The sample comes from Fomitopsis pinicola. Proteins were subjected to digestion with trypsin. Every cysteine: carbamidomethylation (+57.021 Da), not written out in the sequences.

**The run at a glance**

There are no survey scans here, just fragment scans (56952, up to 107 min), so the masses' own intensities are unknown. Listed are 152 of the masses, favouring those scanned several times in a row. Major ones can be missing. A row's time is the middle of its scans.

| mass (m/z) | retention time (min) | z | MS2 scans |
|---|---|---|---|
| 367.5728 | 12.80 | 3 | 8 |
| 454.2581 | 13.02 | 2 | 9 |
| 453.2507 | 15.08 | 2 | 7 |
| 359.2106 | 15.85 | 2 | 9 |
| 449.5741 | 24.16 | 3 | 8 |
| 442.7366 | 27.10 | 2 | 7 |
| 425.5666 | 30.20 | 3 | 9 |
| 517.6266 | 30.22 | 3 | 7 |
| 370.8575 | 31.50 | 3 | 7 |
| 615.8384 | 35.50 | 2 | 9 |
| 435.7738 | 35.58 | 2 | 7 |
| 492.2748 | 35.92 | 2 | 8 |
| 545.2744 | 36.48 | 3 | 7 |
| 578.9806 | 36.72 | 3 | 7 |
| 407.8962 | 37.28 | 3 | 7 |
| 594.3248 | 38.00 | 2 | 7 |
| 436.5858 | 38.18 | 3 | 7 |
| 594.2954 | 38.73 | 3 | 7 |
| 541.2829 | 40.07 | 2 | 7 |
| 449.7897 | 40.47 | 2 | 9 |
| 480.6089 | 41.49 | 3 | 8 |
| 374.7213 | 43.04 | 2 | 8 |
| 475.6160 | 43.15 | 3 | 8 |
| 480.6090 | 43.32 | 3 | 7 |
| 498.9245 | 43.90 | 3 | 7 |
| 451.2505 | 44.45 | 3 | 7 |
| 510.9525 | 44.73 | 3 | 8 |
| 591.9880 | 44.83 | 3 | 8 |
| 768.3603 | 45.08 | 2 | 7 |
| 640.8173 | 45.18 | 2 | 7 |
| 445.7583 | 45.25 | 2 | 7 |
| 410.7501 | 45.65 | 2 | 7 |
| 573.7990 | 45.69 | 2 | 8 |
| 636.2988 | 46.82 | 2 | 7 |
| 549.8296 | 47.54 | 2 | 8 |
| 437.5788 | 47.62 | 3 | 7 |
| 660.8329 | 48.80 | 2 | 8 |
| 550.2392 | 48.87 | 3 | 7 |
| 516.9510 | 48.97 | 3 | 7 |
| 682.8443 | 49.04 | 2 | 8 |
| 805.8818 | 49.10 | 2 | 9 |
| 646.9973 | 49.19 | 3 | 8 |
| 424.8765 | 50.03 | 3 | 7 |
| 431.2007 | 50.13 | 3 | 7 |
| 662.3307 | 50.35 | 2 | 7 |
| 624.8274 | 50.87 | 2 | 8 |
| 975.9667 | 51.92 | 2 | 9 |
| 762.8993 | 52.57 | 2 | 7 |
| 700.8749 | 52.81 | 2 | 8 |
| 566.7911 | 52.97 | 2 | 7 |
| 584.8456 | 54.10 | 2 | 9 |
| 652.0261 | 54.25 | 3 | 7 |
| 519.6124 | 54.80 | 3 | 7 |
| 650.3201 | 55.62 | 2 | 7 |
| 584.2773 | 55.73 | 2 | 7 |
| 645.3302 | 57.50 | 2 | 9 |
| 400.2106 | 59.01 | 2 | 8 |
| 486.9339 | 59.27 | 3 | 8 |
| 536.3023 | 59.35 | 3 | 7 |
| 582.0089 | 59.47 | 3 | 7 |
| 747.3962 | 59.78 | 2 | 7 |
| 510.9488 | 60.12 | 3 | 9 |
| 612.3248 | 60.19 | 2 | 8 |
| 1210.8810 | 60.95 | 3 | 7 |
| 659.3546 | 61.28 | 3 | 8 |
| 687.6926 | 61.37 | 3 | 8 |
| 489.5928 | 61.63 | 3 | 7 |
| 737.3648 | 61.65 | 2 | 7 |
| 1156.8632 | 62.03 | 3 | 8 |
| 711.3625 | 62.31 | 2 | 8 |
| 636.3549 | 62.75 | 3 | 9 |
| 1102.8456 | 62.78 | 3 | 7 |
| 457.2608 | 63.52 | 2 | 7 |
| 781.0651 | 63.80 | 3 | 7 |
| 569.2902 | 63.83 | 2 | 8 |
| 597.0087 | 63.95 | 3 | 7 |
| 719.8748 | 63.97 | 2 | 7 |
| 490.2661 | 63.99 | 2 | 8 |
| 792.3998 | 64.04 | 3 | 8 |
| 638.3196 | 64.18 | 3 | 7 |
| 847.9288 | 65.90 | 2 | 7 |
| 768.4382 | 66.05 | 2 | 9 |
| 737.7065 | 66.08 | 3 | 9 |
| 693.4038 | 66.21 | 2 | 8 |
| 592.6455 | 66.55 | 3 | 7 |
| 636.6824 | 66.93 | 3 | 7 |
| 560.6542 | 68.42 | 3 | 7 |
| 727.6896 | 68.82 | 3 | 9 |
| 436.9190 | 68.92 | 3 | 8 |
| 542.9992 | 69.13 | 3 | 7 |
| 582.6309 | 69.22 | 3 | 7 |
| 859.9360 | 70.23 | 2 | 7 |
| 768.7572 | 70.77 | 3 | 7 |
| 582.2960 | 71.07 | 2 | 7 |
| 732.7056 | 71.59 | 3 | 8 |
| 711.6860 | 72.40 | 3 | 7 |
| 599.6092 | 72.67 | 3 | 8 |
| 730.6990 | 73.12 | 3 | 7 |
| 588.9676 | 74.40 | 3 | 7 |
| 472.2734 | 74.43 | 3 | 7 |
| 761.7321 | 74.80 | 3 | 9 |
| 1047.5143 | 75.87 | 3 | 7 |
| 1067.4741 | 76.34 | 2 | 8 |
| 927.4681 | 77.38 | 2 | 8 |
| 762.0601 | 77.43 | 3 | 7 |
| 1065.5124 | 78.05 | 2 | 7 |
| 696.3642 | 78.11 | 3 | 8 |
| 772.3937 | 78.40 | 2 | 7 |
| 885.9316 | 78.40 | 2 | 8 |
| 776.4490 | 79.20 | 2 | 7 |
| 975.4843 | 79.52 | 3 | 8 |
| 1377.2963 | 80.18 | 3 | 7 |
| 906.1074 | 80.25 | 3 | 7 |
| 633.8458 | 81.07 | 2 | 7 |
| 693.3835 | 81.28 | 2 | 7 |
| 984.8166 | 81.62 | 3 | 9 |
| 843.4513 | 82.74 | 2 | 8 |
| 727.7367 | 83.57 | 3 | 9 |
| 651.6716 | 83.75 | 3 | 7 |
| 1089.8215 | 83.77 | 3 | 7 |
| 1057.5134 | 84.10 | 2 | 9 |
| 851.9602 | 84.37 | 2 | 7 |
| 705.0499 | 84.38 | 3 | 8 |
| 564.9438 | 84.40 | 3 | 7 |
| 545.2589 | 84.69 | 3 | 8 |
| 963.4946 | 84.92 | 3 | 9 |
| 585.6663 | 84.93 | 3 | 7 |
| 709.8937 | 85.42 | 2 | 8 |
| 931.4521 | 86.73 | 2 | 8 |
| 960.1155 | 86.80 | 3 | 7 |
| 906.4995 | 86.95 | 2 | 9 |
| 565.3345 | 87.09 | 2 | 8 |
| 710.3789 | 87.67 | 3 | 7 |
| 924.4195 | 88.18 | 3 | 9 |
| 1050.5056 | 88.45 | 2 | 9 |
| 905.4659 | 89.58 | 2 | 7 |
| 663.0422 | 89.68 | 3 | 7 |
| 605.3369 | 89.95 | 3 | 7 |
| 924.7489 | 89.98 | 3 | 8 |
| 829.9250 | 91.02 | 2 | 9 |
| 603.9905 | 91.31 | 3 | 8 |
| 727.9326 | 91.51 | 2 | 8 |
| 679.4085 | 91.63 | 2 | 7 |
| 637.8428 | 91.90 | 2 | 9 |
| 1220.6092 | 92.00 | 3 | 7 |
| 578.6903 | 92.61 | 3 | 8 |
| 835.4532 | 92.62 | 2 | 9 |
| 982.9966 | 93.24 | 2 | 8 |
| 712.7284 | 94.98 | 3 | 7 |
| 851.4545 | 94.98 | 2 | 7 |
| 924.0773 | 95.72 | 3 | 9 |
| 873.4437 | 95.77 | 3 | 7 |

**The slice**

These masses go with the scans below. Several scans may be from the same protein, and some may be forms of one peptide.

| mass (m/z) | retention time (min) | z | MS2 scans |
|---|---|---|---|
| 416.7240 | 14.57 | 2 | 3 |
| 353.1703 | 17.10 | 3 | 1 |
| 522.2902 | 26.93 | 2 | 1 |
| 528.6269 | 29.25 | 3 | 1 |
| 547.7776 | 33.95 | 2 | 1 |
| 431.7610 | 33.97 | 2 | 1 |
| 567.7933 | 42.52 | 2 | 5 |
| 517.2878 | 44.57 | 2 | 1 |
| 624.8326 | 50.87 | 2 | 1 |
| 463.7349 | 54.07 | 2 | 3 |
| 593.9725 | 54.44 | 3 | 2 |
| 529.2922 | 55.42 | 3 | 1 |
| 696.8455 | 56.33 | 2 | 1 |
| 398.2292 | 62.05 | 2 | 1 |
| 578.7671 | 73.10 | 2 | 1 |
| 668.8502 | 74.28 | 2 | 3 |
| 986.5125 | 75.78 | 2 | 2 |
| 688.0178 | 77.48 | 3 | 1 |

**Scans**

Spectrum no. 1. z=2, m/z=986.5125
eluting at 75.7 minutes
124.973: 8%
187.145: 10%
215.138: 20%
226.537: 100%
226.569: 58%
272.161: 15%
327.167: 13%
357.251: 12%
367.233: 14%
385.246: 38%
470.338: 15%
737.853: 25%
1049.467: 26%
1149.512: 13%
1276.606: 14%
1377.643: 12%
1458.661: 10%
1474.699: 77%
Marked peaks:
187.145,a2
215.138,b2
272.161,int(TLG)
327.167,int(PTGA)
357.251,a4
367.233,b4-H2O
385.246,b4
737.853,y15++
1049.467,y10
1276.606,y13
1377.643,y14
1474.699,y15
Proposed peptides:
* LTLGLPTGAVLNCADNSGAK (90%)
From: 60S ribosomal protein L17/L23 (DAEQUDRAFT_814399, A0A165M4W4, Daedalea quercina)

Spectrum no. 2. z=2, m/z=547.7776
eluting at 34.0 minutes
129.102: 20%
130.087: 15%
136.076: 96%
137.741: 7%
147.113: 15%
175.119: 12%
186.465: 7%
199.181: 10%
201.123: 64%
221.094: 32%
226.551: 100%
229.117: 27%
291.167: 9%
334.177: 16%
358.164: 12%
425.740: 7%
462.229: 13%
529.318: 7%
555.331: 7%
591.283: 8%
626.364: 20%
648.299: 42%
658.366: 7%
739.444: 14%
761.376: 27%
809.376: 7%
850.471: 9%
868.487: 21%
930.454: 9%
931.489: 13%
Marked peaks:
129.102,y1-H2O
130.087,y1-NH3
136.076,imm(Y)
147.113,y1
221.094,b2
291.167,y3
334.177,b3
462.229,y5
591.283,y6
648.299,y7
761.376,y8
931.489,y10
Proposed peptides:
* YGLLGENGSGK (99%)
From: ABC transporter domain-containing protein (FOMPIDRAFT_1049354, S8FRF9, Fomitopsis schrenkii)

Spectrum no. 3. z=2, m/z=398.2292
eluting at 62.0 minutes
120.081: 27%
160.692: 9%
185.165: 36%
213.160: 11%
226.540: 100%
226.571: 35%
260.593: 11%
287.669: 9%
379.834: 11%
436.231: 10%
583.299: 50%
Marked peaks:
120.081,imm(F)
185.165,a2
213.160,b2
436.231,y4
583.299,y5
Proposed peptides:
* LVFGFGR (85%)
* IVFGFGR (5%)
From: Cytochrome P450 (FOMPIDRAFT_1050052, S8E4B0, Fomitopsis schrenkii)

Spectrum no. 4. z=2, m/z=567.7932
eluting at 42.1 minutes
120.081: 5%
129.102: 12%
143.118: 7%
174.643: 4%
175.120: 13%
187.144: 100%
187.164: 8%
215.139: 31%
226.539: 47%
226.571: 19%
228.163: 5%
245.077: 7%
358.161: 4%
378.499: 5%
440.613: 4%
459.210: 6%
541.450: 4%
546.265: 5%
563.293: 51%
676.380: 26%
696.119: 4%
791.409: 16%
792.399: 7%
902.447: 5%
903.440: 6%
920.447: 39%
Marked peaks:
175.120,y1
187.144,a2
215.139,b2
245.077,int(ED)
358.161,int(LED)
459.210,b4
546.265,y4-NH3
563.293,y4
676.380,y5
791.409,y6
902.447,y7-H2O
920.447,y7
Proposed peptides:
* TLEDIPYQR (99%)
From: Cytochrome P450 (FOMPIDRAFT_1050052, S8E4B0, Fomitopsis schrenkii)

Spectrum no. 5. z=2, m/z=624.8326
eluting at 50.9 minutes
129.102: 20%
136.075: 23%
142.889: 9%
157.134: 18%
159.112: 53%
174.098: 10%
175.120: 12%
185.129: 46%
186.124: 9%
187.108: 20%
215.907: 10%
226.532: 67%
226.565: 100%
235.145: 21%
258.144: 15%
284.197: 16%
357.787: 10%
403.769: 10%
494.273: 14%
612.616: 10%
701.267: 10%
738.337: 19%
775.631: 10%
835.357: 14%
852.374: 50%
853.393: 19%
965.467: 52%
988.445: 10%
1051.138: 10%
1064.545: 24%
Marked peaks:
136.075,imm(Y)
157.134,a2
175.120,y1
185.129,b2
284.197,b3
494.273,y4
738.337,y6
835.357,y7-NH3
852.374,y7
965.467,y8
1064.545,y9
Proposed peptides:
* LAVLNDEGVYR (99%)
From: Probable vacuolar protein sorting-associated protein 16 homolog (FOMPIDRAFT_1043679, S8F8S2, Fomitopsis schrenkii)

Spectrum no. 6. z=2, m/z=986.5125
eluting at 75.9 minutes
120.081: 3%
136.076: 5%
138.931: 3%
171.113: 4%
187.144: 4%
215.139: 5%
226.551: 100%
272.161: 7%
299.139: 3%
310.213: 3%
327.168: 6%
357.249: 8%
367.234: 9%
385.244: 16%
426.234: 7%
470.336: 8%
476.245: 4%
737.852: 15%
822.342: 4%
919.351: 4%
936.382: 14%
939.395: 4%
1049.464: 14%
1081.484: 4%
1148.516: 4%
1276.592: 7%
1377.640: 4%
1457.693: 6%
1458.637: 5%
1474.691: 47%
The same precursor as scan 1 and at about the same time. Recurring here: that scan's b2, b4, y10, y13, y14, y15 and y15++.
Marked peaks:
171.113,int(LG)
187.144,a2
215.139,b2
272.161,int(TLG)
310.213,b3-H2O
327.168,int(PTGA)
357.249,a4
367.234,b4-H2O
385.244,b4
426.234,int(PTGAV)
476.245,y5
737.852,y15++
822.342,y8
919.351,y9-NH3
936.382,y9
1049.464,y10
1276.592,y13
1377.640,y14
1474.691,y15
Proposed peptides:
* LTLGLPTGAVLNCADNSGAK (99%)
From: 60S ribosomal protein L17/L23 (DAEQUDRAFT_814399, A0A165M4W4, Daedalea quercina)

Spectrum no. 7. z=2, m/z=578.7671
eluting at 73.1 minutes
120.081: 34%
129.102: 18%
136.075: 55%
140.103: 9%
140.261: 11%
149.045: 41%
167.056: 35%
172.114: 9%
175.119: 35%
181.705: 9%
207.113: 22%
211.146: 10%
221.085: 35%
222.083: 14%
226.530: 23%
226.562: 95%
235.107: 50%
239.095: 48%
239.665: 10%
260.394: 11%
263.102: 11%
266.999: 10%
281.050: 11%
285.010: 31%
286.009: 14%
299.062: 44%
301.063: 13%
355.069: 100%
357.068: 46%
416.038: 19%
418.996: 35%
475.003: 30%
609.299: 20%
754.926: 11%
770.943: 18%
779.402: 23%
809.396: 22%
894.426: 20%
Marked peaks:
120.081,imm(F)
175.119,y1
235.107,a2
263.102,b2
609.299,y5
779.402,y7
894.426,y8
Proposed peptides:
* DFDGLDTFAR (90%)
From: Probable vacuolar protein sorting-associated protein 16 homolog (FOMPIDRAFT_1043679, S8F8S2, Fomitopsis schrenkii)

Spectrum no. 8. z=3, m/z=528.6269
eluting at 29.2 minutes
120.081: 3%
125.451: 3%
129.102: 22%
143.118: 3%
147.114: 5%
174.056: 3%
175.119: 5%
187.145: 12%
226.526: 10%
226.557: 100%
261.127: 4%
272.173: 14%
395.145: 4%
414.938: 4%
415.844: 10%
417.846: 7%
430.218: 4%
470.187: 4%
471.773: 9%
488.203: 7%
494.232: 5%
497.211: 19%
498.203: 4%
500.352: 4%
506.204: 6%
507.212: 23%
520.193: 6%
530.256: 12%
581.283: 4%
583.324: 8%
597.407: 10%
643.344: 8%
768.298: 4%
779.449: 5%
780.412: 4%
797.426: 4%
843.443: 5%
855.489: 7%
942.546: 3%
Marked peaks:
175.119,y1
470.187,b4-H2O
488.203,b4
494.232,b8++
500.352,y4
597.407,y5
855.489,y7
Proposed peptides:
* EKDDLKEEPIIVR (90%)
From: ADF-H domain-containing protein (FOMPIDRAFT_1022924, S8FVP2, Fomitopsis schrenkii)

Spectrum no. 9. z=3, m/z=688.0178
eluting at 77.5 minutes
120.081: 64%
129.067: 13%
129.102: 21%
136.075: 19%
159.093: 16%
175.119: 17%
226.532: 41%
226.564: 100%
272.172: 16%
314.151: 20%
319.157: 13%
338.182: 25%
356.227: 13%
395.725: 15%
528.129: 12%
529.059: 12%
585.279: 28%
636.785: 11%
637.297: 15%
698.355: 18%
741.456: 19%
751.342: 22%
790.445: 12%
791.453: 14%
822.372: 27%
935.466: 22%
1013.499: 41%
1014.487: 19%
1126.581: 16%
Marked peaks:
136.075,imm(Y)
175.119,y1
319.157,y5++
338.182,y2
585.279,b5
637.297,y5
698.355,b6
751.342,y6
822.372,y7
935.466,y8
1013.499,b9
1126.581,b10
Proposed peptides:
* REANNLLSDILANPSDYR picked at isotope +1 (99%)
From: Cytochrome P450 (FOMPIDRAFT_1050052, S8E4B0, Fomitopsis schrenkii)

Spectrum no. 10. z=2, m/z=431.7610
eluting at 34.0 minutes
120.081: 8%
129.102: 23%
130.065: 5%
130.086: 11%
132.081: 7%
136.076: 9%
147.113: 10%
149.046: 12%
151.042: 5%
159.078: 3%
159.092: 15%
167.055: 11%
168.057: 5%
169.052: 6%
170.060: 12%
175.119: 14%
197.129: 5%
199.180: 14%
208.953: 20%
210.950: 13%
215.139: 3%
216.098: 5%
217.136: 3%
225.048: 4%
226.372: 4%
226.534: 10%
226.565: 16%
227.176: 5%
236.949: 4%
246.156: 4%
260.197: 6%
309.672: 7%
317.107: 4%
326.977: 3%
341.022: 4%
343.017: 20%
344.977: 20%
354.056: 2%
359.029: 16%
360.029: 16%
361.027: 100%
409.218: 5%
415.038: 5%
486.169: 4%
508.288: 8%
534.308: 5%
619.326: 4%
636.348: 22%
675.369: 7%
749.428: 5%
Marked peaks:
136.076,imm(Y)
175.119,y1
199.180,a2
227.176,b2
246.156,y2
409.218,y3
508.288,y4
619.326,y5-NH3
636.348,y5
749.428,y6
Proposed peptides:
* LLQVYAR (99%)
From: Probable vacuolar protein sorting-associated protein 16 homolog (FOMPIDRAFT_1043679, S8F8S2, Fomitopsis schrenkii)

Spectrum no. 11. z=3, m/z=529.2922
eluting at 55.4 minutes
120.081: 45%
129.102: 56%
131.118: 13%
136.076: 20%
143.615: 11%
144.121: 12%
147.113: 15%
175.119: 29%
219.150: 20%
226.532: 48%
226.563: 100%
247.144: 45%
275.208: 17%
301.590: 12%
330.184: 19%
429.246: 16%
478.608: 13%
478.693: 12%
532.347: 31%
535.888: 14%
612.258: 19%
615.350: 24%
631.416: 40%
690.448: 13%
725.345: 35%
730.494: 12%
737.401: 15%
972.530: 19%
Marked peaks:
129.102,y1-H2O
147.113,y1
275.208,y2
330.184,int(MVV)
532.347,y5
631.416,y6
725.345,b8
Proposed peptides:
* LPDAGVGDMVVASVKK (90%)
From: 60S ribosomal protein L17/L23 (DAEQUDRAFT_814399, A0A165M4W4, Daedalea quercina)

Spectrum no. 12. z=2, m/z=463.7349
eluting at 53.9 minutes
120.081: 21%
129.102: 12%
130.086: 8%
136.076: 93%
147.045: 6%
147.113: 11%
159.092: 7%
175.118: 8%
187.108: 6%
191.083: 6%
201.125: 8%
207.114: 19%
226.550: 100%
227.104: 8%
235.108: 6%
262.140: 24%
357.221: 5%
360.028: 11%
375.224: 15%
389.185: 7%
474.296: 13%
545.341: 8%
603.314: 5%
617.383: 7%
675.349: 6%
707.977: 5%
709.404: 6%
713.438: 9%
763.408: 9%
Marked peaks: no ion series assigned
Proposed peptides: no peptide assigned

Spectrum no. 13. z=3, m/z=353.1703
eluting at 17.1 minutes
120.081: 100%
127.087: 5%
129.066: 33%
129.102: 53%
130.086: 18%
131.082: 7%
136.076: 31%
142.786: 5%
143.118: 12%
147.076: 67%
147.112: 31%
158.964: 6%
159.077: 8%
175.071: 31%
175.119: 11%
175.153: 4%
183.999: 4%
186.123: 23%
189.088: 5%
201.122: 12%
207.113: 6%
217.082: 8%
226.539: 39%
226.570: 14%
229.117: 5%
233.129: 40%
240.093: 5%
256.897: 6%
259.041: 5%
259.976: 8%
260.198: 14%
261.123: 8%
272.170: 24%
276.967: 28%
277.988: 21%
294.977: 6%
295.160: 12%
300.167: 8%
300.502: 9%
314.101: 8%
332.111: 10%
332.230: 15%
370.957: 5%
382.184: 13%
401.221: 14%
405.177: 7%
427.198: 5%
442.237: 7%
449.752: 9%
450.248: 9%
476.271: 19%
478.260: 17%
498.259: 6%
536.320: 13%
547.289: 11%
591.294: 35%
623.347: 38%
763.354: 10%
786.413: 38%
Marked peaks:
120.081,imm(F)
175.119,y1
382.184,b3
547.289,y4
763.354,y6
Proposed peptides:
* FFSEDKER (30%)
From: Probable vacuolar protein sorting-associated protein 16 homolog (FOMPIDRAFT_1043679, S8F8S2, Fomitopsis schrenkii), if the peptide is right
Likely also present: SSPYSGFGKK [z=3] - y1 147.112, b2 175.071, y3 332.230, y5 536.320, y6 623.347, y7 786.413

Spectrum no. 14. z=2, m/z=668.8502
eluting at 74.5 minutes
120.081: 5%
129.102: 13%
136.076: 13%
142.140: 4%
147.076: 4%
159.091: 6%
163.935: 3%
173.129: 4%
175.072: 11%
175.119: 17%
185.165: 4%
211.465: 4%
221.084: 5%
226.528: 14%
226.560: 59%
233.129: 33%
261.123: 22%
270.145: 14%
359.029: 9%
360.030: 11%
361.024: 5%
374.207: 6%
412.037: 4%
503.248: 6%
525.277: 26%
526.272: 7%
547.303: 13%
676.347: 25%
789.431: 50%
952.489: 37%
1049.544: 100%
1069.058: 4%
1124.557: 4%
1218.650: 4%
Marked peaks:
136.076,imm(Y)
147.076,a2
175.072,b2
175.119,y1
233.129,int(PY-CO)
261.123,int(PY)
270.145,b3-H2O
374.207,int(LPY)
503.248,int(PYLE)
525.277,y8++
547.303,y4
676.347,y5
789.431,y6
952.489,y7
1049.544,y8
Proposed peptides:
* SSLPYLECVIR (99%)
From: Cytochrome P450 (FOMPIDRAFT_1050052, S8E4B0, Fomitopsis schrenkii)

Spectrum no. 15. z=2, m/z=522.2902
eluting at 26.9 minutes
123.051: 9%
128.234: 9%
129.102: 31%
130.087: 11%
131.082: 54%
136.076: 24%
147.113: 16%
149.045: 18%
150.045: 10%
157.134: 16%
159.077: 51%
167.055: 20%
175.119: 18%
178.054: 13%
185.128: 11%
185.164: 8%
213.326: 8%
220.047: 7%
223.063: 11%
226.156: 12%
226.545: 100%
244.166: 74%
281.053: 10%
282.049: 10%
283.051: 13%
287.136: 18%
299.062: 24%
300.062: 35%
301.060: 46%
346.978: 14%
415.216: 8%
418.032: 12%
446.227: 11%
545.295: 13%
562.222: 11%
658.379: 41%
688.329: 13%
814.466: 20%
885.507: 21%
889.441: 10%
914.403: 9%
Marked peaks:
129.102,y1-H2O
130.087,y1-NH3
131.082,a2
147.113,y1
159.077,b2
226.156,y2-H2O
244.166,y2
287.136,b4
446.227,y4
545.295,y5
658.379,y6
814.466,y8
885.507,y9
Proposed peptides:
* SAAGVLVSDPK (99%)
From: ABC transporter domain-containing protein (FOMPIDRAFT_1049354, S8FRF9, Fomitopsis schrenkii)

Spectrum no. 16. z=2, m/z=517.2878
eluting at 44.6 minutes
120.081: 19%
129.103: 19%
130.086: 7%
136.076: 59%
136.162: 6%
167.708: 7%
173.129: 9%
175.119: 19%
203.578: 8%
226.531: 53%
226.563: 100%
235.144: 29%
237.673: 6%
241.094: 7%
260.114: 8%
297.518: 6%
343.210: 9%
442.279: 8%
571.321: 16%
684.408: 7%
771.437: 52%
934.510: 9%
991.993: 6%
Marked peaks:
136.076,imm(Y)
175.119,y1
235.144,a2
343.210,y3
442.279,y4
571.321,y5
684.408,y6
771.437,y7
934.510,y8
Proposed peptides:
* VYSLEVPAR (95%)
From: ADF-H domain-containing protein (FOMPIDRAFT_1022924, S8FVP2, Fomitopsis schrenkii)

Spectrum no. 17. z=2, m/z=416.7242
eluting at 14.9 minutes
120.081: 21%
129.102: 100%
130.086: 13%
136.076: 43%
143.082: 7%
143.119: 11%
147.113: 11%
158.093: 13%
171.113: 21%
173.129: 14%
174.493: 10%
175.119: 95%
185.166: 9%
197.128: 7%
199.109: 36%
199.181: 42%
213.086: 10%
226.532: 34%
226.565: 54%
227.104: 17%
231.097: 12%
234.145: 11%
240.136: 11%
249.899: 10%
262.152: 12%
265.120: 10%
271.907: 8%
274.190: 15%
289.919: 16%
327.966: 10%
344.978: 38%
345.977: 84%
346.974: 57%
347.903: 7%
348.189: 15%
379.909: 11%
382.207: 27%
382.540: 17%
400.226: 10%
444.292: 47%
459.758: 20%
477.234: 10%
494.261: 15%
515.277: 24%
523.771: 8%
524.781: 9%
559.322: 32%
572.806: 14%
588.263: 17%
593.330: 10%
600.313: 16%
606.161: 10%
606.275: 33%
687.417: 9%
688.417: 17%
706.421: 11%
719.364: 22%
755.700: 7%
Marked peaks:
129.102,y1-H2O
130.086,y1-NH3
147.113,y1
199.181,a2
234.145,y2
348.189,y4
477.234,y5
588.263,y6-H2O
606.275,y6
719.364,y7
Proposed peptides:
* LLEEGGSK (65%)
* LIEEGGSK (25%)
From: Probable vacuolar protein sorting-associated protein 16 homolog (FOMPIDRAFT_1043679, S8F8S2, Fomitopsis schrenkii)

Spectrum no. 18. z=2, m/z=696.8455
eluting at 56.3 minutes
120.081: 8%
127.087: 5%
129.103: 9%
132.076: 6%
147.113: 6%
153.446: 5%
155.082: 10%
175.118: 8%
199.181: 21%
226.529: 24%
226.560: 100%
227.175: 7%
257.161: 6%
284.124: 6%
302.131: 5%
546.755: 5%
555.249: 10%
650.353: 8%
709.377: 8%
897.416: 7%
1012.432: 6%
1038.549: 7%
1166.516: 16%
Marked peaks:
120.081,imm(F)
129.103,y1-H2O
147.113,y1
199.181,a2
227.175,b2
257.161,y2-H2O
555.249,y9++
650.353,y5
897.416,y7
1012.432,y8
1166.516,y10
Proposed peptides:
* LIGPDSCDFIQK (99%)
From: Probable vacuolar protein sorting-associated protein 16 homolog (FOMPIDRAFT_1043679, S8F8S2, Fomitopsis schrenkii)

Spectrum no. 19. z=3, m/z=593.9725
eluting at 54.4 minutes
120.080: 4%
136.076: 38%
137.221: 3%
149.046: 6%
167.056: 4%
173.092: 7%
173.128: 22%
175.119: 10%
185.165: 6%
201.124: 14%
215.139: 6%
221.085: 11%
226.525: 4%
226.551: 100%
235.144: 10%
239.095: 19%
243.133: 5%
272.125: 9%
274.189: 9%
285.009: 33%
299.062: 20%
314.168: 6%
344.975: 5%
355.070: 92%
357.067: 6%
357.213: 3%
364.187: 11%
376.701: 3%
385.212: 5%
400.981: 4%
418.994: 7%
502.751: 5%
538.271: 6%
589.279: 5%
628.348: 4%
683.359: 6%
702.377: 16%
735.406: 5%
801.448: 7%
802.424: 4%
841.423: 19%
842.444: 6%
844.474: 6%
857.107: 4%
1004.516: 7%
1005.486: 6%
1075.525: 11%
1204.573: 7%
Marked peaks:
136.076,imm(Y)
173.128,a2
175.119,y1
201.124,b2
364.187,b3
502.751,y9++
538.271,y10++
683.359,y6
841.423,y8
1075.525,y10
1204.573,y11
Proposed peptides:
* SLYVIEAYGTGSHLNR (99%)
From: 60S ribosomal protein L17/L23 (DAEQUDRAFT_814399, A0A165M4W4, Daedalea quercina)

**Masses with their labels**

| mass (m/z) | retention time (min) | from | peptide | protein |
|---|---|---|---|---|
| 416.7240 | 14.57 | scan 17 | LLEEGGSK (I or L uncertain) | Probable vacuolar protein sorting-associated protein 16 homolog (S8F8S2) |
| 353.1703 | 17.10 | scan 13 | FFSEDKER (only a guess) | Probable vacuolar protein sorting-associated protein 16 homolog (S8F8S2), if the peptide is right |
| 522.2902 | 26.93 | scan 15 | SAAGVLVSDPK | ABC transporter domain-containing protein (S8FRF9) |
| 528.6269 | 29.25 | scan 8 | EKDDLKEEPIIVR | ADF-H domain-containing protein (S8FVP2) |
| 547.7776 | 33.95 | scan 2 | YGLLGENGSGK | ABC transporter domain-containing protein (S8FRF9) |
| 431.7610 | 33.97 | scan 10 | LLQVYAR | Probable vacuolar protein sorting-associated protein 16 homolog (S8F8S2) |
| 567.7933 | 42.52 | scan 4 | TLEDIPYQR | Cytochrome P450 (S8E4B0) |
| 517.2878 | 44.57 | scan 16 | VYSLEVPAR | ADF-H domain-containing protein (S8FVP2) |
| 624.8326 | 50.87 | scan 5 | LAVLNDEGVYR | Probable vacuolar protein sorting-associated protein 16 homolog (S8F8S2) |
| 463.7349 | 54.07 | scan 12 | not assigned | - |
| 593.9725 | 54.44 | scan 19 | SLYVIEAYGTGSHLNR | 60S ribosomal protein L17/L23 (A0A165M4W4) |
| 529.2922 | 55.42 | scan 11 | LPDAGVGDMVVASVKK | 60S ribosomal protein L17/L23 (A0A165M4W4) |
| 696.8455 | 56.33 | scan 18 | LIGPDSCDFIQK | Probable vacuolar protein sorting-associated protein 16 homolog (S8F8S2) |
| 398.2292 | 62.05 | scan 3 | LVFGFGR | Cytochrome P450 (S8E4B0) |
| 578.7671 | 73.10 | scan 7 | DFDGLDTFAR | Probable vacuolar protein sorting-associated protein 16 homolog (S8F8S2) |
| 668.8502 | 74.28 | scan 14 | SSLPYLECVIR | Cytochrome P450 (S8E4B0) |
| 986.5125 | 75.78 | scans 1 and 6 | LTLGLPTGAVLNCADNSGAK | 60S ribosomal protein L17/L23 (A0A165M4W4) |
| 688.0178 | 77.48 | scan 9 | REANNLLSDILANPSDYR picked at isotope +1 | Cytochrome P450 (S8E4B0) |

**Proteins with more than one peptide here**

- Scans 1, 6, 11 and 19: 3 peptides of 60S ribosomal protein L17/L23 (DAEQUDRAFT_814399, A0A165M4W4, Daedalea quercina). These scans cover residues 15-66 of its 139 residues.
- Scans 2 and 15: 2 peptides of ABC transporter domain-containing protein (FOMPIDRAFT_1049354, S8FRF9, Fomitopsis schrenkii). These scans cover residues 73-83 and 115-125 of its 638 residues.
- Scans 3, 4, 9 and 14: 4 peptides of Cytochrome P450 (FOMPIDRAFT_1050052, S8E4B0, Fomitopsis schrenkii). These scans cover residues 157-174, 254-262, 354-364 and 439-445 of its 521 residues.
- Scans 5, 7, 10, 17 and 18: 5 peptides of Probable vacuolar protein sorting-associated protein 16 homolog (FOMPIDRAFT_1043679, S8F8S2, Fomitopsis schrenkii). These scans cover residues 103-113, 316-327, 597-604, 611-617 and 749-758 of its 844 residues. Scan 13 may belong here too.
- Scans 8 and 16: 2 peptides of ADF-H domain-containing protein (FOMPIDRAFT_1022924, S8FVP2, Fomitopsis schrenkii). These scans cover residues 111-132 of its 144 residues.